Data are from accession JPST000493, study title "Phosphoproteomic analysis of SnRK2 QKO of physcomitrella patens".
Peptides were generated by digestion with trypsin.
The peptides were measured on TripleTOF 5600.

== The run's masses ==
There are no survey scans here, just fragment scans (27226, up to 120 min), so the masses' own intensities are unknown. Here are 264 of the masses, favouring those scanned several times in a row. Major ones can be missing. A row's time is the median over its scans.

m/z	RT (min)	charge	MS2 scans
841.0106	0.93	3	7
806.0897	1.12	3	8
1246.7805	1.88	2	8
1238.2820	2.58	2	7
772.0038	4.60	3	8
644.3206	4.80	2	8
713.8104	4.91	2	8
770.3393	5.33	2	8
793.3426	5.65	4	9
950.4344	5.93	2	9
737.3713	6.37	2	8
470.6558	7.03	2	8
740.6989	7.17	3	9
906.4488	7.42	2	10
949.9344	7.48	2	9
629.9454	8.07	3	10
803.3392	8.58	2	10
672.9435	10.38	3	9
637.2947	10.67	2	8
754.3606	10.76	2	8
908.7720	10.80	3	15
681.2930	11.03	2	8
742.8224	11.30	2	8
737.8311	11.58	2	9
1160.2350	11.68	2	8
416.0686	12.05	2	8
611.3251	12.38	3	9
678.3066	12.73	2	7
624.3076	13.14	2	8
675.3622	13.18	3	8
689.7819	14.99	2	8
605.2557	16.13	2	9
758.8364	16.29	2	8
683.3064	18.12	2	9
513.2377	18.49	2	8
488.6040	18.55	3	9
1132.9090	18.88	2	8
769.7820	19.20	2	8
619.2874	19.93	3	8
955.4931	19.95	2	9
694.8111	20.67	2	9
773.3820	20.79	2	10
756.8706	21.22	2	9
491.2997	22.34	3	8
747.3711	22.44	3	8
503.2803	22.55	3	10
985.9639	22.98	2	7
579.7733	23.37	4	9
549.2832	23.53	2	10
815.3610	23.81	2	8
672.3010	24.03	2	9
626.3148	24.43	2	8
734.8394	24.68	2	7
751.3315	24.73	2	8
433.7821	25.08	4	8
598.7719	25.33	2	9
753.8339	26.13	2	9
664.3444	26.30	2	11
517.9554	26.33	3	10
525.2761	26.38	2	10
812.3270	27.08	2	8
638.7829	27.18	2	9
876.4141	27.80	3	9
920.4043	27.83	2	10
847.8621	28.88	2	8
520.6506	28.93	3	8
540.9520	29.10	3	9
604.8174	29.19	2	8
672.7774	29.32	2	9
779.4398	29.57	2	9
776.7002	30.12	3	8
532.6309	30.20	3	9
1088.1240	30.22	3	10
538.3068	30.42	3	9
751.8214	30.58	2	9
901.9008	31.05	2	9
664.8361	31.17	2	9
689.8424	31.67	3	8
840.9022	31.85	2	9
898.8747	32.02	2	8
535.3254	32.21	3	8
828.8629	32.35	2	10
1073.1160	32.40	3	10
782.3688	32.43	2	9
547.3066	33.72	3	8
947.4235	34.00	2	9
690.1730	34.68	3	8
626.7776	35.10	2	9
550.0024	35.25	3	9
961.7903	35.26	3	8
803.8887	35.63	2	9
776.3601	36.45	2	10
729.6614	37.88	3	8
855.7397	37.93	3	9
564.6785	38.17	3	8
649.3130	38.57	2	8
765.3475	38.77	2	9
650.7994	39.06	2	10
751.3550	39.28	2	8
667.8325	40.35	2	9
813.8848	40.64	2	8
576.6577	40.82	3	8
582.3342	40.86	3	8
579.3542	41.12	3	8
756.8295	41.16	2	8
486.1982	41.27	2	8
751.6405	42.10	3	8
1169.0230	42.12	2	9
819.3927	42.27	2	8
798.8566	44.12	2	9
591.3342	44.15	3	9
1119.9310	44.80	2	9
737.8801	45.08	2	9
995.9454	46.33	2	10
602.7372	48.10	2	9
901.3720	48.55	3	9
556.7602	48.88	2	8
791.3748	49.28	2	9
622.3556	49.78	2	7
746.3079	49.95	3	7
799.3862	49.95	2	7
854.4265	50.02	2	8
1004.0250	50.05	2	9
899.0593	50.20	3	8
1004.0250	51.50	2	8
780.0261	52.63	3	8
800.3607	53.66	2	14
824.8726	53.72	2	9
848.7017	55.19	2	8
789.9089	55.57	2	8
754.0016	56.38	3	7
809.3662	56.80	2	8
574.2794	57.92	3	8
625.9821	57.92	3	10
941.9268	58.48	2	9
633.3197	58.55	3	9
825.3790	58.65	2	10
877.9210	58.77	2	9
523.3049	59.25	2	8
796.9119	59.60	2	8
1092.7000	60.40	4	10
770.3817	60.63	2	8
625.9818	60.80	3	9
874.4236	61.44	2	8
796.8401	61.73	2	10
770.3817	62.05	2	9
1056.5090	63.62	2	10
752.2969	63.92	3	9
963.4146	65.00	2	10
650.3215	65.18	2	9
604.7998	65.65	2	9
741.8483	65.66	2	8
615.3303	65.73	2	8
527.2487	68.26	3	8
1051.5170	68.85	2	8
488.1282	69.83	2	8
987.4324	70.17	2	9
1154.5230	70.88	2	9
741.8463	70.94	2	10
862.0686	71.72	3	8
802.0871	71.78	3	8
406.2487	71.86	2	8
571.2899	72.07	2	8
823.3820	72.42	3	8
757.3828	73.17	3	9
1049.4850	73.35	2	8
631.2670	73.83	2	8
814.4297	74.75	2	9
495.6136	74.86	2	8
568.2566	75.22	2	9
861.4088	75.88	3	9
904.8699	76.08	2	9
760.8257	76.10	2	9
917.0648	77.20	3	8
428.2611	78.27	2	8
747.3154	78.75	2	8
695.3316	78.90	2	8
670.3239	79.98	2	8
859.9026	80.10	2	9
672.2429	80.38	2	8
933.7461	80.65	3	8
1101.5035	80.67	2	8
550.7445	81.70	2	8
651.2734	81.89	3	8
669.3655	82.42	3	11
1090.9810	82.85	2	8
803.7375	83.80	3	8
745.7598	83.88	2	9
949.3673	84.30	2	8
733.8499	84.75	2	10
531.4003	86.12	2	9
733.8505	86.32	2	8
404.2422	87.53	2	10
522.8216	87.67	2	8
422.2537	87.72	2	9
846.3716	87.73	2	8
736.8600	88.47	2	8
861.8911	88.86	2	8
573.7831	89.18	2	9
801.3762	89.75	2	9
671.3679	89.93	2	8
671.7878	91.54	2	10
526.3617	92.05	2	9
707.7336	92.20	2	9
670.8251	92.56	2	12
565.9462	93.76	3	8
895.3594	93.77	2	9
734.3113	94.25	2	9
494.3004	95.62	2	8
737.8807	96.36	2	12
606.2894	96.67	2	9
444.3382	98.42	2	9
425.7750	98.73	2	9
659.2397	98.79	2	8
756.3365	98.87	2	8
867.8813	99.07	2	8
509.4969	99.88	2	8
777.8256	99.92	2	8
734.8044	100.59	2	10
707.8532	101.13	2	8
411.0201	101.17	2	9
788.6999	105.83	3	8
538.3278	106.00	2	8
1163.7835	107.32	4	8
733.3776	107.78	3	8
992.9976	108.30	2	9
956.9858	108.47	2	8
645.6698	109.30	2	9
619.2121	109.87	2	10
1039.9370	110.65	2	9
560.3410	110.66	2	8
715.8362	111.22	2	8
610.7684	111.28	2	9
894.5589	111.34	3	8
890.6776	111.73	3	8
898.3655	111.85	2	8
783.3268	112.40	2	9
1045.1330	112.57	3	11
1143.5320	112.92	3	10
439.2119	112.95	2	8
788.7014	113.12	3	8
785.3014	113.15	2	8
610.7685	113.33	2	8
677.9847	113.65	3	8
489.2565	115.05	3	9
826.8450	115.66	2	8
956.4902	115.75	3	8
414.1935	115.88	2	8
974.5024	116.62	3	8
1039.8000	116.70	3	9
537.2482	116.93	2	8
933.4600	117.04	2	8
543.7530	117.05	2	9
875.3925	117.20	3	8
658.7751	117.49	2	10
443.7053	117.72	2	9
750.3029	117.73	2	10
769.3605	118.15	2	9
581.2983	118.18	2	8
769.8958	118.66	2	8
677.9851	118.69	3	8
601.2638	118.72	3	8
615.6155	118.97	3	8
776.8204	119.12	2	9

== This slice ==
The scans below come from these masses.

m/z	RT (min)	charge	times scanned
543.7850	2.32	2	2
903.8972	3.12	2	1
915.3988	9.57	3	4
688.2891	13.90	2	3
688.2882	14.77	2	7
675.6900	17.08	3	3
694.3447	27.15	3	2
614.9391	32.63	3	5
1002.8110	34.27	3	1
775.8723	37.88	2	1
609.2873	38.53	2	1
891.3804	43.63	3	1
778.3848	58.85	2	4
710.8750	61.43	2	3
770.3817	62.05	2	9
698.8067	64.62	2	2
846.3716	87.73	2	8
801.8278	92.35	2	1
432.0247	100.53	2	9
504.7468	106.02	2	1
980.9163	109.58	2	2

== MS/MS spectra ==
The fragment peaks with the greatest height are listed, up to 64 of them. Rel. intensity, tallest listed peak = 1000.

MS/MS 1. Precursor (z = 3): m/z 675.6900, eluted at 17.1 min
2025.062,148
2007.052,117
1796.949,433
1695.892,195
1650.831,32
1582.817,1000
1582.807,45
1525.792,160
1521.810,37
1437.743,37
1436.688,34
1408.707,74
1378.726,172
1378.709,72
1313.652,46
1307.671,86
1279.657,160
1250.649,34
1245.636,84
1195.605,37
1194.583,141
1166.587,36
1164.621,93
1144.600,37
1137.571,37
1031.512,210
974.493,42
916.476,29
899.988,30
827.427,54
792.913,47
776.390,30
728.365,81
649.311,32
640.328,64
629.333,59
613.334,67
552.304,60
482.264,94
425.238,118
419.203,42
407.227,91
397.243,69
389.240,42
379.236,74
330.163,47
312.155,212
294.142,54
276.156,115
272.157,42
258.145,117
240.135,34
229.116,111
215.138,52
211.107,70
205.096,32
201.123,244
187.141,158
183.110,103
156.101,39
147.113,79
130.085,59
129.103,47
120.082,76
Matched peaks: 120.082 immonium F | 129.103 y1-H2O | 130.085 y1-NH3 | 147.113 y1 | 211.107 b2-NH3 | 258.145 y2-H2O | 276.156 y2 | 312.155 b3-NH3 | 389.240 y3 | 425.238 b4-NH3 | 482.264 b5-NH3 | 552.304 y4 | 629.333 b6-NH3 | 640.328 y10 2+ | 649.311 y5-H2O | 1164.621 y9 | 1279.657 y10 | 1378.726 y11 | 1525.792 y12 | 1582.807 y13 | 1695.892 y14 | 1796.949 y15
Possible peptides:
  QVTLGFVDLLRDDYIEK via the M+1 peak, probability 90%

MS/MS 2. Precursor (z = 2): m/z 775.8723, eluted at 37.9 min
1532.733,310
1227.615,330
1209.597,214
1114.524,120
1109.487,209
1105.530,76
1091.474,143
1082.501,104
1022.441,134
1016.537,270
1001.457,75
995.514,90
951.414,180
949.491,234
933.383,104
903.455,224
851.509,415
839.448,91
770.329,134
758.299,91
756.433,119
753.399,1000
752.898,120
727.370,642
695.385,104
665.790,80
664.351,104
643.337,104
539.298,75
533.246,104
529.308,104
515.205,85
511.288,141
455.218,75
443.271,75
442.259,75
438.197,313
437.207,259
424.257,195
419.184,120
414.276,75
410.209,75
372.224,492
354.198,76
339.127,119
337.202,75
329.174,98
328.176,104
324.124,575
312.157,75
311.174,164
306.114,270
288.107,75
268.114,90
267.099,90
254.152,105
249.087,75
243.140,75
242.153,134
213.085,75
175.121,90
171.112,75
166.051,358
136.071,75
Matched peaks: 166.051 y1 | 171.112 b2 | 242.153 b3 | 249.087 y2-H2O | 267.099 y2 | 306.114 y3-H2O | 311.174 b4-H2O | 324.124 y3 | 424.257 b5-H2O | 437.207 y4 | 442.259 b5 | 511.288 b6-H2O | 529.308 b6 | 753.399 b9-H2O | 933.383 y9-H2O | 951.414 y9 | 1001.457 b11 | 1022.441 y10 | 1091.474 y11-H2O | 1109.487 y11 | 1114.524 b12 | 1209.597 b13-H2O | 1227.615 b13
Possible peptides:
  AVASISAGNDDLIGTM[Oxidation], probability 99%

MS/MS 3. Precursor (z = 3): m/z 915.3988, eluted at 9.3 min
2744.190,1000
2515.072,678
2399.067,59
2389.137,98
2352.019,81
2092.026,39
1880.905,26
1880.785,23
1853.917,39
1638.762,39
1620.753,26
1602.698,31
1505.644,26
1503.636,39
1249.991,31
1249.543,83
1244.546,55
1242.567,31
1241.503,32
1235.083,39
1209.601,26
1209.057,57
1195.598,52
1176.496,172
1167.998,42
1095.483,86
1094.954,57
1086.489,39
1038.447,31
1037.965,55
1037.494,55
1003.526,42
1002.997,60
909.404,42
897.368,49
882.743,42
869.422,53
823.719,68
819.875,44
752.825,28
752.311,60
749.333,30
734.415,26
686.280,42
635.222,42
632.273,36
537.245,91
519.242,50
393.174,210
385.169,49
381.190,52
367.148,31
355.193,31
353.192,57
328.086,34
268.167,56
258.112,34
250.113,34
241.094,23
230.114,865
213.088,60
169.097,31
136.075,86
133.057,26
Matched peaks: 136.075 immonium Y | 213.088 y2-NH3 | 230.114 y2 | 353.192 a4 | 381.190 b4 | 393.174 y3 | 537.245 b6-H3PO4 | 635.222 b6 | 752.311 b14 2+ | 882.743 p-H3PO4 3+ | 909.404 p-H2O 3+ | 1037.965 b21 2+ | 1094.954 b22 2+ | 1167.998 b23-NH3 2+ | 1176.496 b23 2+ | 1209.057 b24-H3PO4 2+ | 1249.543 b24-NH3 2+ | 1503.636 b14 | 2352.019 b23 | 2515.072 b24 | 2744.190 p
Possible peptides:
  TAAHSS[Phospho]PPRGPSYNPSTGGTANYYPN, probability 55%
  TAAHS[Phospho]SPPRGPSYNPSTGGTANYYPN, probability 20%
  TAAHSSPPRGPSY[Phospho]NPSTGGTANYYPN, probability 5%
The doubt is over which residue is modified.

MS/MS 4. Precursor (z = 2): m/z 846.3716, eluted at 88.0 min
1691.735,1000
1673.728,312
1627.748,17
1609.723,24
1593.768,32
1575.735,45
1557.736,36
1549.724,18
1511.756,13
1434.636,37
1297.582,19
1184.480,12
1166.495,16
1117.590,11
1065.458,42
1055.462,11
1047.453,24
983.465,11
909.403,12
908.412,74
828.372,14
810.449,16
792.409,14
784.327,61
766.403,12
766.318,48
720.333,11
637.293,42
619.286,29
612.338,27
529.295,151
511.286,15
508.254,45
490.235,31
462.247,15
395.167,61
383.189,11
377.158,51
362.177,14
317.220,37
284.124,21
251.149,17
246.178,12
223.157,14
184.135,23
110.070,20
Matched peaks: 110.070 immonium H | 246.178 y2 | 284.124 PDA internal | 317.220 y3 | 377.158 b3-H2O | 395.167 b3 | 490.235 b4-H2O | 508.254 b4 | 511.286 y5-H2O | 529.295 y5 | 612.338 y6-H3PO4 | 619.286 b5-H2O | 637.293 b5 | 720.333 b6-CH4SO | 766.318 b6-H2O | 784.327 b6 | 810.449 y8-H3PO4 | 908.412 y8 | 1055.462 y9 | 1065.458 b9-H3PO4 | 1166.495 y10-H2O | 1184.480 y10 | 1297.582 y11 | 1434.636 y12 | 1691.735 p
Possible peptides:
  EQHLEM[Oxidation]PTT[Phospho]PDAVK, probability 90%
  EQHLEM[Oxidation]PT[Phospho]TPDAVK, probability 5%
The doubt is over which residue is modified.

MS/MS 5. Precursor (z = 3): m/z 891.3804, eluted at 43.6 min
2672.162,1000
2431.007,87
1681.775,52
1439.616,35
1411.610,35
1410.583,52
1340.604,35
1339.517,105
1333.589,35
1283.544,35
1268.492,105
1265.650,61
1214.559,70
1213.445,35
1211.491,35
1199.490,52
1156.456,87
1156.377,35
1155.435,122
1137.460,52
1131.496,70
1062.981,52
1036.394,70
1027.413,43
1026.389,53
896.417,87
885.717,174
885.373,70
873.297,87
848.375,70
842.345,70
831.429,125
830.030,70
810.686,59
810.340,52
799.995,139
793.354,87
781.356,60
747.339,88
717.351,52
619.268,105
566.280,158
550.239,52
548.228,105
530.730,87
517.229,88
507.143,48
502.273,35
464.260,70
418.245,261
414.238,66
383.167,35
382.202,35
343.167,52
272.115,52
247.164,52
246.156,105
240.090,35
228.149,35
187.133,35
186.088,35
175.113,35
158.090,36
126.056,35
Matched peaks: 158.090 a2 | 186.088 b2 | 246.156 y2 | 343.167 y3-H2O | 383.167 b4-H2O | 619.268 y6 | 747.339 y7 | 885.373 p-H2O 3+ | 885.717 p-NH3 3+ | 1062.981 y18 2+ | 1131.496 b11-H2O | 1155.435 y8 | 1268.492 y9 | 1333.589 b13 | 1339.517 y10 | 1410.583 y11
Possible peptides:
  NATNM[Oxidation]TDQVSALAAIC[Glutathione]QNSGDAR, probability 40%

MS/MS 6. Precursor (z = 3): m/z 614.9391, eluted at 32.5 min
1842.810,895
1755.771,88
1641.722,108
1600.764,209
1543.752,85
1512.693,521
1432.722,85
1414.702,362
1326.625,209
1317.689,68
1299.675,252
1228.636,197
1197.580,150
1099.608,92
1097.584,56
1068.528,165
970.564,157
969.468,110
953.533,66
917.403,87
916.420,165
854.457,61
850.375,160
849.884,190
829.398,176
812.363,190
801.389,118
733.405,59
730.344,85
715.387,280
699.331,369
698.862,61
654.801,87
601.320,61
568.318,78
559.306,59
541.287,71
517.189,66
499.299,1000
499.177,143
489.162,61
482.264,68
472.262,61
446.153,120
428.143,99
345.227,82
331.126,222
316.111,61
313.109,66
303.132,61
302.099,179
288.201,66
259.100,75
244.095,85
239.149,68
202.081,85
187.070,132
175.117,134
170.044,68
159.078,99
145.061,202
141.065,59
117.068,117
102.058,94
Matched peaks: 117.068 a2 | 145.061 b2 | 159.078 GE-CO internal | 175.117 y1 | 187.070 GE internal | 202.081 b3 | 244.095 GGE internal | 288.201 y2 | 302.099 GED internal | 303.132 a4 | 313.109 b4-H2O | 331.126 b4 | 345.227 y3 | 428.143 b5-H2O | 446.153 b5 | 482.264 y5-NH3 | 499.177 b6-H2O | 499.299 y5 | 517.189 b6 | 568.318 y6-H3PO4 | 654.801 y11-H2O 2+ | 699.331 y12 2+ | 715.387 y7-H3PO4 | 812.363 y14-H2O 2+ | 829.398 y16-H3PO4 2+ | 849.884 y15 2+ | 969.468 y8 | 970.564 y9-H3PO4 | 1068.528 y9 | 1099.608 y10-H3PO4 | 1197.580 y10 | 1228.636 y11-H3PO4 | 1299.675 y12-H3PO4 | 1326.625 y11 | 1414.702 y13-H3PO4 | 1512.693 y13 | 1543.752 y14-H3PO4 | 1600.764 y15-H3PO4 | 1641.722 y14 | 1755.771 y16 | 1842.810 p
Possible peptides:
  SGGEDAEEVRFS[Phospho]PGGLR, probability 99%

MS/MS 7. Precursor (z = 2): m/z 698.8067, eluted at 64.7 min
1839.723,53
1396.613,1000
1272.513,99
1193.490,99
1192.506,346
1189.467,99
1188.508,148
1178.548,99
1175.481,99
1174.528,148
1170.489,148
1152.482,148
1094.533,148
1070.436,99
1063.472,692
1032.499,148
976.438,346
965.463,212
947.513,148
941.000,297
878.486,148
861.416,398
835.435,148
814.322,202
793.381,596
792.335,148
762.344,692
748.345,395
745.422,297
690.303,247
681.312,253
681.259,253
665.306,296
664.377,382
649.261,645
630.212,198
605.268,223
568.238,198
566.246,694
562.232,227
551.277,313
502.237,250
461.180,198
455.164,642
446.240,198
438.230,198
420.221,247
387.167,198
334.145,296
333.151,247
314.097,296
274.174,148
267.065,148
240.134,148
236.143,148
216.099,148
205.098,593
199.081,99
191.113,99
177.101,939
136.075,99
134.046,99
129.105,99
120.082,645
Matched peaks: 120.082 immonium F | 177.101 a2 | 205.098 b2 | 334.145 b3 | 461.180 y3 | 551.277 y5-H3PO4 | 562.232 y4 | 649.261 y5 | 664.377 y6-H3PO4 | 690.303 p-NH3 2+ | 748.345 b7 | 762.344 y6 | 861.416 y7 | 976.438 y8 | 1063.472 y9 | 1094.533 y10-H3PO4 | 1175.481 y10-NH3 | 1192.506 y10 | 1396.613 p
Possible peptides:
  GFESDVLSTS[Phospho]FK, probability 95%

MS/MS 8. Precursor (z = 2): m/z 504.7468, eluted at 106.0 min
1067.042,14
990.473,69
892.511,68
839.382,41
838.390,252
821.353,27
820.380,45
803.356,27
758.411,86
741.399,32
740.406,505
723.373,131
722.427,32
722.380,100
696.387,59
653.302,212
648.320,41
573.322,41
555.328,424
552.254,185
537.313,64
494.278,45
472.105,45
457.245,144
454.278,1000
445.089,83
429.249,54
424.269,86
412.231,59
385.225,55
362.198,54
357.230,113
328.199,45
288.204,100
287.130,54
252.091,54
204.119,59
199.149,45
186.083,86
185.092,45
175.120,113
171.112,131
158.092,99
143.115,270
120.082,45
Matched peaks: 158.092 y1-NH3 | 171.112 b2 | 175.120 y1 | 288.204 y2 | 357.230 y3-H3PO4 | 429.249 a5 | 454.278 y4-H3PO4 | 457.245 b5 | 552.254 y4 | 555.328 y5-H3PO4 | 653.302 y5 | 740.406 y7-H3PO4 | 820.380 y7-H2O | 821.353 y7-NH3 | 838.390 y7
Possible peptides:
  GLGQTPS[Phospho]LR, probability 99%

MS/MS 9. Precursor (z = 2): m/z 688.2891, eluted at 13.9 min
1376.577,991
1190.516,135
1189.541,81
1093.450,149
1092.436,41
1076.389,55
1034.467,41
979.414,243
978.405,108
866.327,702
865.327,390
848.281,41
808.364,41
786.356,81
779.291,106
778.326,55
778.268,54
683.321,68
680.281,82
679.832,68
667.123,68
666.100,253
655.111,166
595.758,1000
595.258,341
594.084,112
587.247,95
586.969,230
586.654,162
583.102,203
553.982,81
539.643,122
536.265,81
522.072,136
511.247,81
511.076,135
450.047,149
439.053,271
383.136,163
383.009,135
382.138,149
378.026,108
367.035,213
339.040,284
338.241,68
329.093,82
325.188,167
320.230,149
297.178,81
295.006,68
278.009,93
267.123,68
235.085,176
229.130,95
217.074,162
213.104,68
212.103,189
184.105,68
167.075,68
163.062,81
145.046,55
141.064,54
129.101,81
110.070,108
Matched peaks: 511.247 b5 | 595.258 y9 2+ | 848.281 y6-NH3 | 865.327 y6 | 978.405 y7 | 1092.436 y8
Possible peptides:
  GEPNISY[Phospho]IC[Carbamidomethyl]SR, probability 80%
  GEPNISYIC[Carbamidomethyl]S[Phospho]R, probability 5%
The doubt is over which residue is modified.

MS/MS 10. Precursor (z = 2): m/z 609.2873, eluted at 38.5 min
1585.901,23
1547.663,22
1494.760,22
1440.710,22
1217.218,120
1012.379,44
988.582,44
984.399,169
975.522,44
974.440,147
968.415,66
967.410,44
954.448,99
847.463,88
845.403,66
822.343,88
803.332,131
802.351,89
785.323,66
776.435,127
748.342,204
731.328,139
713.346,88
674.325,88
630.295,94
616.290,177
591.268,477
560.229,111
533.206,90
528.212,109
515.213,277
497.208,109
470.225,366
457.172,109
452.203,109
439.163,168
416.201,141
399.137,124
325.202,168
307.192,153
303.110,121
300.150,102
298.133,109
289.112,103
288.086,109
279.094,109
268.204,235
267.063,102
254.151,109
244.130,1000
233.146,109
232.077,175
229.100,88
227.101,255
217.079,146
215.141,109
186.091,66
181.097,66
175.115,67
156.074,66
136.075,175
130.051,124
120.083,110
Matched peaks: 120.083 immonium F | 130.051 y1-NH3 | 227.101 y2-NH3 | 232.077 b2 | 244.130 y2 | 303.110 b3 | 416.201 b4 | 470.225 y4 | 674.325 y6 | 731.328 y7 | 748.342 b8 | 845.403 b9 | 974.440 b10
Possible peptides:
  AC[Carbamidomethyl]ALAGGFPEPQ, probability 99%

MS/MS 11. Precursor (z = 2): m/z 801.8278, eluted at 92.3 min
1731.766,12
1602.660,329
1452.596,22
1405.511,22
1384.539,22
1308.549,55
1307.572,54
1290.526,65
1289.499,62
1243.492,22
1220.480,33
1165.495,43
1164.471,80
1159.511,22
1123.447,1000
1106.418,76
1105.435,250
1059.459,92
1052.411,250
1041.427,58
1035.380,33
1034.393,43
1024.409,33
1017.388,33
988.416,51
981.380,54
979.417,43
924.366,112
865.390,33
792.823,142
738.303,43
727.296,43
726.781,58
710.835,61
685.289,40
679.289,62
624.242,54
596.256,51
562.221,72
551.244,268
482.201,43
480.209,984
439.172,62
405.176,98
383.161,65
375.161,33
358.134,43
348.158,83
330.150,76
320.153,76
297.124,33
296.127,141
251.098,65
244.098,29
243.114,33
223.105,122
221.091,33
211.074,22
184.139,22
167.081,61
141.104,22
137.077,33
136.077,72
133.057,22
Matched peaks: 136.077 immonium Y | 221.091 YG internal | 296.127 y3 | 348.158 PSY internal | 383.161 y4 | 405.176 PSYG internal | 439.172 b3 | 480.209 y5 | 551.244 y6 | 624.242 b6 | 792.823 p-H2O 2+ | 924.366 b10 | 979.417 y12 | 981.380 b11 | 988.416 b12-CH4SO | 1034.393 b12-H2O | 1035.380 b12-NH3 | 1052.411 b12 | 1105.435 b13-H2O | 1106.418 b13-NH3 | 1123.447 b13 | 1164.471 y15 | 1220.480 b14 | 1289.499 b15-H2O | 1290.526 b15-NH3 | 1452.596 b16-H2O | 1602.660 p
Possible peptides:
  M[Oxidation]YQGGAGGGEGAAPSYGG, probability 90%

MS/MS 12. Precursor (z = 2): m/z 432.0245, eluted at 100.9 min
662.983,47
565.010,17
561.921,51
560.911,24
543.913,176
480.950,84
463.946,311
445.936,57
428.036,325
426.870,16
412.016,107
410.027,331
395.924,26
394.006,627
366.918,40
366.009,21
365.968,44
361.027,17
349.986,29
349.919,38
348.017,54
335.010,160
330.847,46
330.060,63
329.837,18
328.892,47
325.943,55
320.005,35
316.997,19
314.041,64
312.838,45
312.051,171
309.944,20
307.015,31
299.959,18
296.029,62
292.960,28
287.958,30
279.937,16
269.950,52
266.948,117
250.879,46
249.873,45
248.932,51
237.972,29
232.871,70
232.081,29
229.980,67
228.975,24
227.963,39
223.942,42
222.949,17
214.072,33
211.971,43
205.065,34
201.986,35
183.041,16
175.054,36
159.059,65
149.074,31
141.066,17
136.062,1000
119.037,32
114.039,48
Matched peaks: nothing assigned
Possible peptides: no reliable match

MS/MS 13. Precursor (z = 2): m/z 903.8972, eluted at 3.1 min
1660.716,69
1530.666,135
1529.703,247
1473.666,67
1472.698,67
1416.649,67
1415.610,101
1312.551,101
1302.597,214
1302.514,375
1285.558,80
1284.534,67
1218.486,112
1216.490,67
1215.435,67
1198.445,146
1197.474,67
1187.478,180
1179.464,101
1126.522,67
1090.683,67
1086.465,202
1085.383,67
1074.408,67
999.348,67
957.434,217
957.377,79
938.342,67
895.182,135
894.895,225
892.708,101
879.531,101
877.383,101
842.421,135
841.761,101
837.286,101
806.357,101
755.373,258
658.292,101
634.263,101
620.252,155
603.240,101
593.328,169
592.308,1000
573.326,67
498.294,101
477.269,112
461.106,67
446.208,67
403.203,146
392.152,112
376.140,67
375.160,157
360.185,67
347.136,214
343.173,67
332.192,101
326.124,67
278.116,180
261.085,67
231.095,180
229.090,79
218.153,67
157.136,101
Matched peaks: 218.153 y2 | 261.085 b2-NH3 | 278.116 b2 | 332.192 y3 | 392.152 b4 | 592.308 y5 | 603.240 b6-NH3 | 755.373 y6 | 842.421 y7 | 894.895 p-H2O 2+ | 957.434 y8 | 1086.465 y9 | 1197.474 b11-H2O | 1198.445 b11-NH3 | 1284.534 y11-H2O | 1312.551 b12 | 1415.610 y12 | 1529.703 y14
Possible peptides:
  YNGGIDTEDSYPYNAK, probability 99%

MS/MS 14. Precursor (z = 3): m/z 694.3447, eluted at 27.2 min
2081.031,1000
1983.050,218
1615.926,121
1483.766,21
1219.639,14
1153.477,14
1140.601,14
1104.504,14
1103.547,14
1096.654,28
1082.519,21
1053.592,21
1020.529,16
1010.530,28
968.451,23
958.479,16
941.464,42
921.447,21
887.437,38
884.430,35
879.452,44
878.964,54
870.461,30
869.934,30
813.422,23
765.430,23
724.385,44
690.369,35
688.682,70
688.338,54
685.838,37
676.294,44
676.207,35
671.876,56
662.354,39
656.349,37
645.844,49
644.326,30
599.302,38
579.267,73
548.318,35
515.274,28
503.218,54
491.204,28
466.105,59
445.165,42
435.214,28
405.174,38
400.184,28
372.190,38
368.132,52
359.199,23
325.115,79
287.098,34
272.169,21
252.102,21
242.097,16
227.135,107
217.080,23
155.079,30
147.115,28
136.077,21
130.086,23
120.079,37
Matched peaks: 136.077 immonium Y | 272.169 y2 | 359.199 y3 | 435.214 y7-H2O 2+ | 599.302 y11 2+ | 688.338 p-H2O 3+ | 688.682 p-NH3 3+ | 724.385 y6 | 884.430 b9 | 887.437 y7 | 941.464 b10 | 1140.601 y10 | 2081.031 p
Possible peptides:
  EGVHYGAGIGPGVYDIHSPR, probability 90%

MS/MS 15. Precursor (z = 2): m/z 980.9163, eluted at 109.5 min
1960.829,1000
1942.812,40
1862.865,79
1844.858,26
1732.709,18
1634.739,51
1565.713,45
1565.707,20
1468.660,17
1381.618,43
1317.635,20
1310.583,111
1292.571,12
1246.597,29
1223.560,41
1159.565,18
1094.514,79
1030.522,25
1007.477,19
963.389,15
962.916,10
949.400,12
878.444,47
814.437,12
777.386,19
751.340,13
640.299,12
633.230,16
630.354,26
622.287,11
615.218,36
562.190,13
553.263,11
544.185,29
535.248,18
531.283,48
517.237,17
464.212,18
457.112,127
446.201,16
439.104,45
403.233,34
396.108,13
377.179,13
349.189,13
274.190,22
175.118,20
Matched peaks: 175.118 y1 | 274.190 y2 | 403.233 y3 | 531.283 y4 | 553.263 b6-H3PO4 | 562.190 b5-H2O | 630.354 y5 | 633.230 b6-H2O | 640.299 b7-H3PO4 | 777.386 y6 | 814.437 y7-CH4SO | 878.444 y7 | 1007.477 y8 | 1030.522 y9-CH4SO | 1094.514 y9 | 1159.565 y10-CH4SO | 1223.560 y10 | 1246.597 y11-CH4SO | 1292.571 y11-H2O | 1310.583 y11 | 1317.635 y12-CH4SO | 1381.618 y12 | 1468.660 y13 | 1565.713 y14 | 1634.739 y15-H3PO4 | 1732.709 y15 | 1960.829 p
Possible peptides:
  EVS[Phospho]PSASESETM[Oxidation]VQEVR, probability 99%

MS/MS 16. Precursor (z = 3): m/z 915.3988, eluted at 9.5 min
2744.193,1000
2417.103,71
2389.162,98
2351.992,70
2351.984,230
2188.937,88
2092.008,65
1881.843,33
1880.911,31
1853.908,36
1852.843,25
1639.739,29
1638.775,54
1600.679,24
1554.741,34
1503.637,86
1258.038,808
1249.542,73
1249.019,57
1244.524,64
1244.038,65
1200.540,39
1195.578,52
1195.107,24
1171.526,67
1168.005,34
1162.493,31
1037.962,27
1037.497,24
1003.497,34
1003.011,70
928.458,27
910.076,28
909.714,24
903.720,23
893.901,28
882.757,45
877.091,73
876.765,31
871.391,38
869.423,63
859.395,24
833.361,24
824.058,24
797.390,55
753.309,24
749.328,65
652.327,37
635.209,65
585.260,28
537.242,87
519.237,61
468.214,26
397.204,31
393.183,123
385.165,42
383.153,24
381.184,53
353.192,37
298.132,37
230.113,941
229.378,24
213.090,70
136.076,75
Matched peaks: 136.076 immonium Y | 213.090 y2-NH3 | 230.113 y2 | 353.192 a4 | 381.184 b4 | 393.183 y3 | 468.214 b5 | 537.242 b6-H3PO4 | 635.209 b6 | 909.714 p-NH3 3+ | 1037.962 b21 2+ | 1168.005 b23-NH3 2+ | 1249.019 b24-H2O 2+ | 1249.542 b24-NH3 2+ | 1258.038 b24 2+ | 1503.637 b14 | 1600.679 b15 | 2188.937 b22 | 2351.992 b23 | 2417.103 b24-H3PO4
Possible peptides:
  TAAHSS[Phospho]PPRGPSYNPSTGGTANYYPN, probability 65%
  TAAHSSPPRGPSY[Phospho]NPSTGGTANYYPN, probability 20%
The doubt is over which residue is modified.

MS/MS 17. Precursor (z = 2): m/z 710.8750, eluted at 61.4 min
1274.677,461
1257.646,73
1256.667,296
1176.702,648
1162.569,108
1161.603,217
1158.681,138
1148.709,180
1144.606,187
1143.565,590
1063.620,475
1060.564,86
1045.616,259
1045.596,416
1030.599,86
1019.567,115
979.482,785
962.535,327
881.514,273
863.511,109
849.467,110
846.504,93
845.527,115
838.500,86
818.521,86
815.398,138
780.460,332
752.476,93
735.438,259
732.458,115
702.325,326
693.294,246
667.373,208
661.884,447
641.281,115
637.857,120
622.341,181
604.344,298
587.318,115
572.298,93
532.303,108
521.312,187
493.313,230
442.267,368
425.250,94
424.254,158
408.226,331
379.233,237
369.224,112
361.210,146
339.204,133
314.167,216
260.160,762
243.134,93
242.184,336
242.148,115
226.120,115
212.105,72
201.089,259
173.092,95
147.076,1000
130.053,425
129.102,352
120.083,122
Matched peaks: 147.076 y1 | 173.092 a2 | 201.089 b2 | 226.120 PQ internal | 242.148 y2-H2O | 242.184 LK internal | 243.134 y2-NH3 | 260.160 y2 | 314.167 b3 | 339.204 PQL internal | 361.210 y3 | 424.254 b4-H2O | 425.250 b8-H3PO4 2+ | 442.267 b4 | 521.312 b5-H2O | 532.303 b10-H3PO4 2+ | 572.298 b10-H2O 2+ | 641.281 y5 | 661.884 p-H3PO4 2+ | 667.373 b6 | 780.460 b7 | 849.467 b8-H3PO4 | 881.514 y8-H3PO4 | 979.482 y8 | 1060.564 b9 | 1063.620 b10-H3PO4 | 1143.565 b10-H2O | 1161.603 b10 | 1176.702 b11-H3PO4 | 1256.667 b11-H2O | 1257.646 b11-NH3 | 1274.677 b11
Possible peptides:
  AELKPQLS[Phospho]LTIQ, probability 99%

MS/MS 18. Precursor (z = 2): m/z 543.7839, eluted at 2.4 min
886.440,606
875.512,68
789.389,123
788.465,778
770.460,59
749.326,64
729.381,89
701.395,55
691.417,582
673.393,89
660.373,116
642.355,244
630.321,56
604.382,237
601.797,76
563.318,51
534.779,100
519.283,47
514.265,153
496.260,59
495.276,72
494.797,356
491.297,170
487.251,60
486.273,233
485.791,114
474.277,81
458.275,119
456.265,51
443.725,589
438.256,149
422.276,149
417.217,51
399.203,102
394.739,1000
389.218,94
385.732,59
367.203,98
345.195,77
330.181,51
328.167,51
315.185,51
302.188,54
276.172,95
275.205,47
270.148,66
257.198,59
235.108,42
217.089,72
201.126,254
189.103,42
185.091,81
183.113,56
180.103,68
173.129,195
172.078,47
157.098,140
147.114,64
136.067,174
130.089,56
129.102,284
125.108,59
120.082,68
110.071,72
Matched peaks: 120.082 immonium F | 129.102 y1-H2O | 147.114 y1 | 157.098 SP-CO internal | 173.129 a2 | 183.113 b2-H2O | 185.091 SP internal | 201.126 b2 | 257.198 y2-H2O | 275.205 y2 | 276.172 FK internal | 367.203 b4-H2O | 394.739 y7-H3PO4 2+ | 422.276 y3 | 438.256 y8-H3PO4 2+ | 443.725 y7 2+ | 487.251 y8 2+ | 491.297 y4-H3PO4 | 494.797 p-H3PO4 2+ | 534.779 p-H2O 2+ | 604.382 y5-H3PO4 | 691.417 y6-H3PO4 | 788.465 y7-H3PO4 | 789.389 y6 | 875.512 y8-H3PO4 | 886.440 y7
Possible peptides:
  LSPSLS[Phospho]FKK, probability 98%

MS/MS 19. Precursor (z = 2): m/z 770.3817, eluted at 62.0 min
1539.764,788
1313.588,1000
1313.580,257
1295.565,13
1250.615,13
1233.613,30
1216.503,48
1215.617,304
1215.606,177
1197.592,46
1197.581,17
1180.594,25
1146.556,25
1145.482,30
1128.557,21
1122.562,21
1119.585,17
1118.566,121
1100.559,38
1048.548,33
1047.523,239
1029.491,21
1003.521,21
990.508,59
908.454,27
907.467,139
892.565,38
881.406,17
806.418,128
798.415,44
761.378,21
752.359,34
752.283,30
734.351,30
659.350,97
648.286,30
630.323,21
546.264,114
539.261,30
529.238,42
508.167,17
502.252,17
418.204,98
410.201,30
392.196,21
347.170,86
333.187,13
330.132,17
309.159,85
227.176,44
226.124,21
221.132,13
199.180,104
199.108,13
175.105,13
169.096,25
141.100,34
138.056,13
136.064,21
Matched peaks: 169.096 PA internal | 199.180 a2 | 227.176 b2 | 347.170 y3 | 418.204 y4 | 529.238 y5-NH3 | 546.264 y5 | 648.286 y12-H2O 2+ | 659.350 y6 | 734.351 b7 | 761.378 p-H2O 2+ | 806.418 y7 | 907.467 y8 | 990.508 y9-H3PO4 | 1047.523 y10-H3PO4 | 1118.566 y11-H3PO4 | 1122.562 b10 | 1215.617 y12-H3PO4 | 1250.615 b12 | 1295.565 y12-H2O | 1313.588 y12 | 1539.764 p
Possible peptides:
  IIPAGT[Phospho]TFLQAGRD, probability 98%

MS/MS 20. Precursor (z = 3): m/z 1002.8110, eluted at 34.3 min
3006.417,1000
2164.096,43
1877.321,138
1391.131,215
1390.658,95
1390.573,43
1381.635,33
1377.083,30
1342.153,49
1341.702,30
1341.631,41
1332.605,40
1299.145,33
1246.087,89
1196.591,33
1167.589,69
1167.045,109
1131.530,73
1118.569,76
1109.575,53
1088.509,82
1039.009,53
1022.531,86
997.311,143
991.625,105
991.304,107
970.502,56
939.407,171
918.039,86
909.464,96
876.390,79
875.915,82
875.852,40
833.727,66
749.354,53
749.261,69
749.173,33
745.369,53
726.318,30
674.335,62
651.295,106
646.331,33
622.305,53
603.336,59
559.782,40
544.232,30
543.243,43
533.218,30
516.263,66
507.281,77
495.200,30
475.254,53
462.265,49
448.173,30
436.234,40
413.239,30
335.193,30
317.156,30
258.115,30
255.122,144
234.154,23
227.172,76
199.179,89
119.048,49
Matched peaks: 199.179 a2 | 227.172 b2 | 335.193 y3 | 436.234 y4 | 507.281 y5 | 516.263 b5 | 622.305 y6 | 674.335 b7 | 745.369 b8 | 909.464 y9 | 1022.531 y10 | 1039.009 y21-H3PO4 2+ | 1109.575 y11 | 1131.530 y22 2+ | 1167.045 y23 2+ | 1196.591 y12 | 1246.087 y25 2+ | 1341.631 y28-H3PO4 2+ | 1381.635 y28-H2O 2+ | 2164.096 y22-H3PO4 | 3006.417 p
Possible peptides:
  IISSDSAASGT[Phospho]PVRVDSSSSISSLDATTSK, probability 40%
  IISSDSAASGTPVRVDS[Phospho]SSSISSLDATTSK, probability 25%
  IISSDSAASGTPVRVDSS[Phospho]SSISSLDATTSK, probability 15%
The doubt is over which residue is modified.

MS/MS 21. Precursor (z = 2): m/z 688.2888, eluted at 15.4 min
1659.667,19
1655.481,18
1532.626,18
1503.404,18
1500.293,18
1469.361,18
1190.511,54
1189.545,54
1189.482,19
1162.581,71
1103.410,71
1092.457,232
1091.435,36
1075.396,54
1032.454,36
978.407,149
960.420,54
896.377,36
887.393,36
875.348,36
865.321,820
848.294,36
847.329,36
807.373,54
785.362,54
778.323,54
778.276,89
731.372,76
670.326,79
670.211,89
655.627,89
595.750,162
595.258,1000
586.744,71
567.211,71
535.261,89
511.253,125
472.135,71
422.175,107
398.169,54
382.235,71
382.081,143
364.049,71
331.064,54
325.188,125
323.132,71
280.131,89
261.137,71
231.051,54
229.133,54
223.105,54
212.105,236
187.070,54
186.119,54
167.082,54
Matched peaks: 187.070 b2 | 325.188 PNI internal | 398.169 b4 | 422.175 y3 | 511.253 b5 | 535.261 y4 | 586.744 y9-NH3 2+ | 595.258 y9 2+ | 847.329 y6-H2O | 848.294 y6-NH3 | 865.321 y6 | 978.407 y7 | 1092.457 y8
Possible peptides:
  GEPNISY[Phospho]IC[Carbamidomethyl]SR, probability 99%

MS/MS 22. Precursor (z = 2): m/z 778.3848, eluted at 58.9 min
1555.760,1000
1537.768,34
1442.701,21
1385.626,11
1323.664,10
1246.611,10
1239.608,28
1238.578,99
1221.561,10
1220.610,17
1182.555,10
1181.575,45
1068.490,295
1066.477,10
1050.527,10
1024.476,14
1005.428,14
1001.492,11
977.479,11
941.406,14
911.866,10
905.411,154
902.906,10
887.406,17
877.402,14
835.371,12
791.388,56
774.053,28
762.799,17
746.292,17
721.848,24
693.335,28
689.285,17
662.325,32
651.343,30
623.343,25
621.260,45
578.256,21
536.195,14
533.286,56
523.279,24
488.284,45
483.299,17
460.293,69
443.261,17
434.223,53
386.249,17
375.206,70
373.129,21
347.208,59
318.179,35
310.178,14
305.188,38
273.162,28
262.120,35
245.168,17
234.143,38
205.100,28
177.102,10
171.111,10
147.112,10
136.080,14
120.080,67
Matched peaks: 120.080 immonium F | 147.112 y1 | 171.111 b2 | 234.143 y2 | 318.179 b3 | 347.208 a4 | 375.206 b4 | 434.223 y4 | 460.293 a5 | 488.284 b5 | 533.286 y5 | 536.195 YNEE internal | 651.343 b6 | 662.325 y6 | 693.335 y12 2+ | 721.848 y13 2+ | 791.388 y7 | 877.402 b8-NH3 | 887.406 y8-H2O | 905.411 y8 | 1068.490 y9 | 1181.575 y10 | 1221.561 y11-NH3 | 1238.578 y11 | 1385.626 y12 | 1442.701 y13 | 1555.760 p
Possible peptides:
  LGFGLYNEEVEASK, probability 99%

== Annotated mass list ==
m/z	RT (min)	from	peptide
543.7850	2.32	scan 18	LSPSLS[Phospho]FKK
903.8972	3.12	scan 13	YNGGIDTEDSYPYNAK
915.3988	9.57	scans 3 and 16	TAAHSS[Phospho]PPRGPSYNPSTGGTANYYPN (site uncertain)
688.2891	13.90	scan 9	GEPNISY[Phospho]IC[Carbamidomethyl]SR (site uncertain)
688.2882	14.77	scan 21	GEPNISY[Phospho]IC[Carbamidomethyl]SR
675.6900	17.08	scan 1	QVTLGFVDLLRDDYIEK via the M+1 peak
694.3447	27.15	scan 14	EGVHYGAGIGPGVYDIHSPR
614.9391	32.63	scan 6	SGGEDAEEVRFS[Phospho]PGGLR
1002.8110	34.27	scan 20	IISSDSAASGT[Phospho]PVRVDSSSSISSLDATTSK (site uncertain)
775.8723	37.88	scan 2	AVASISAGNDDLIGTM[Oxidation]
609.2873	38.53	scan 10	AC[Carbamidomethyl]ALAGGFPEPQ
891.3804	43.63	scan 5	NATNM[Oxidation]TDQVSALAAIC[Glutathione]QNSGDAR (only a guess)
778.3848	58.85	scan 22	LGFGLYNEEVEASK
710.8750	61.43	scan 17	AELKPQLS[Phospho]LTIQ
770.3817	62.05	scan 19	IIPAGT[Phospho]TFLQAGRD
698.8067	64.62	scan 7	GFESDVLSTS[Phospho]FK
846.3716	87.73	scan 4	EQHLEM[Oxidation]PTT[Phospho]PDAVK (site uncertain)
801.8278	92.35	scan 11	M[Oxidation]YQGGAGGGEGAAPSYGG
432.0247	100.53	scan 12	unlabelled
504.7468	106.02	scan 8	GLGQTPS[Phospho]LR
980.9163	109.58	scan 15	EVS[Phospho]PSASESETM[Oxidation]VQEVR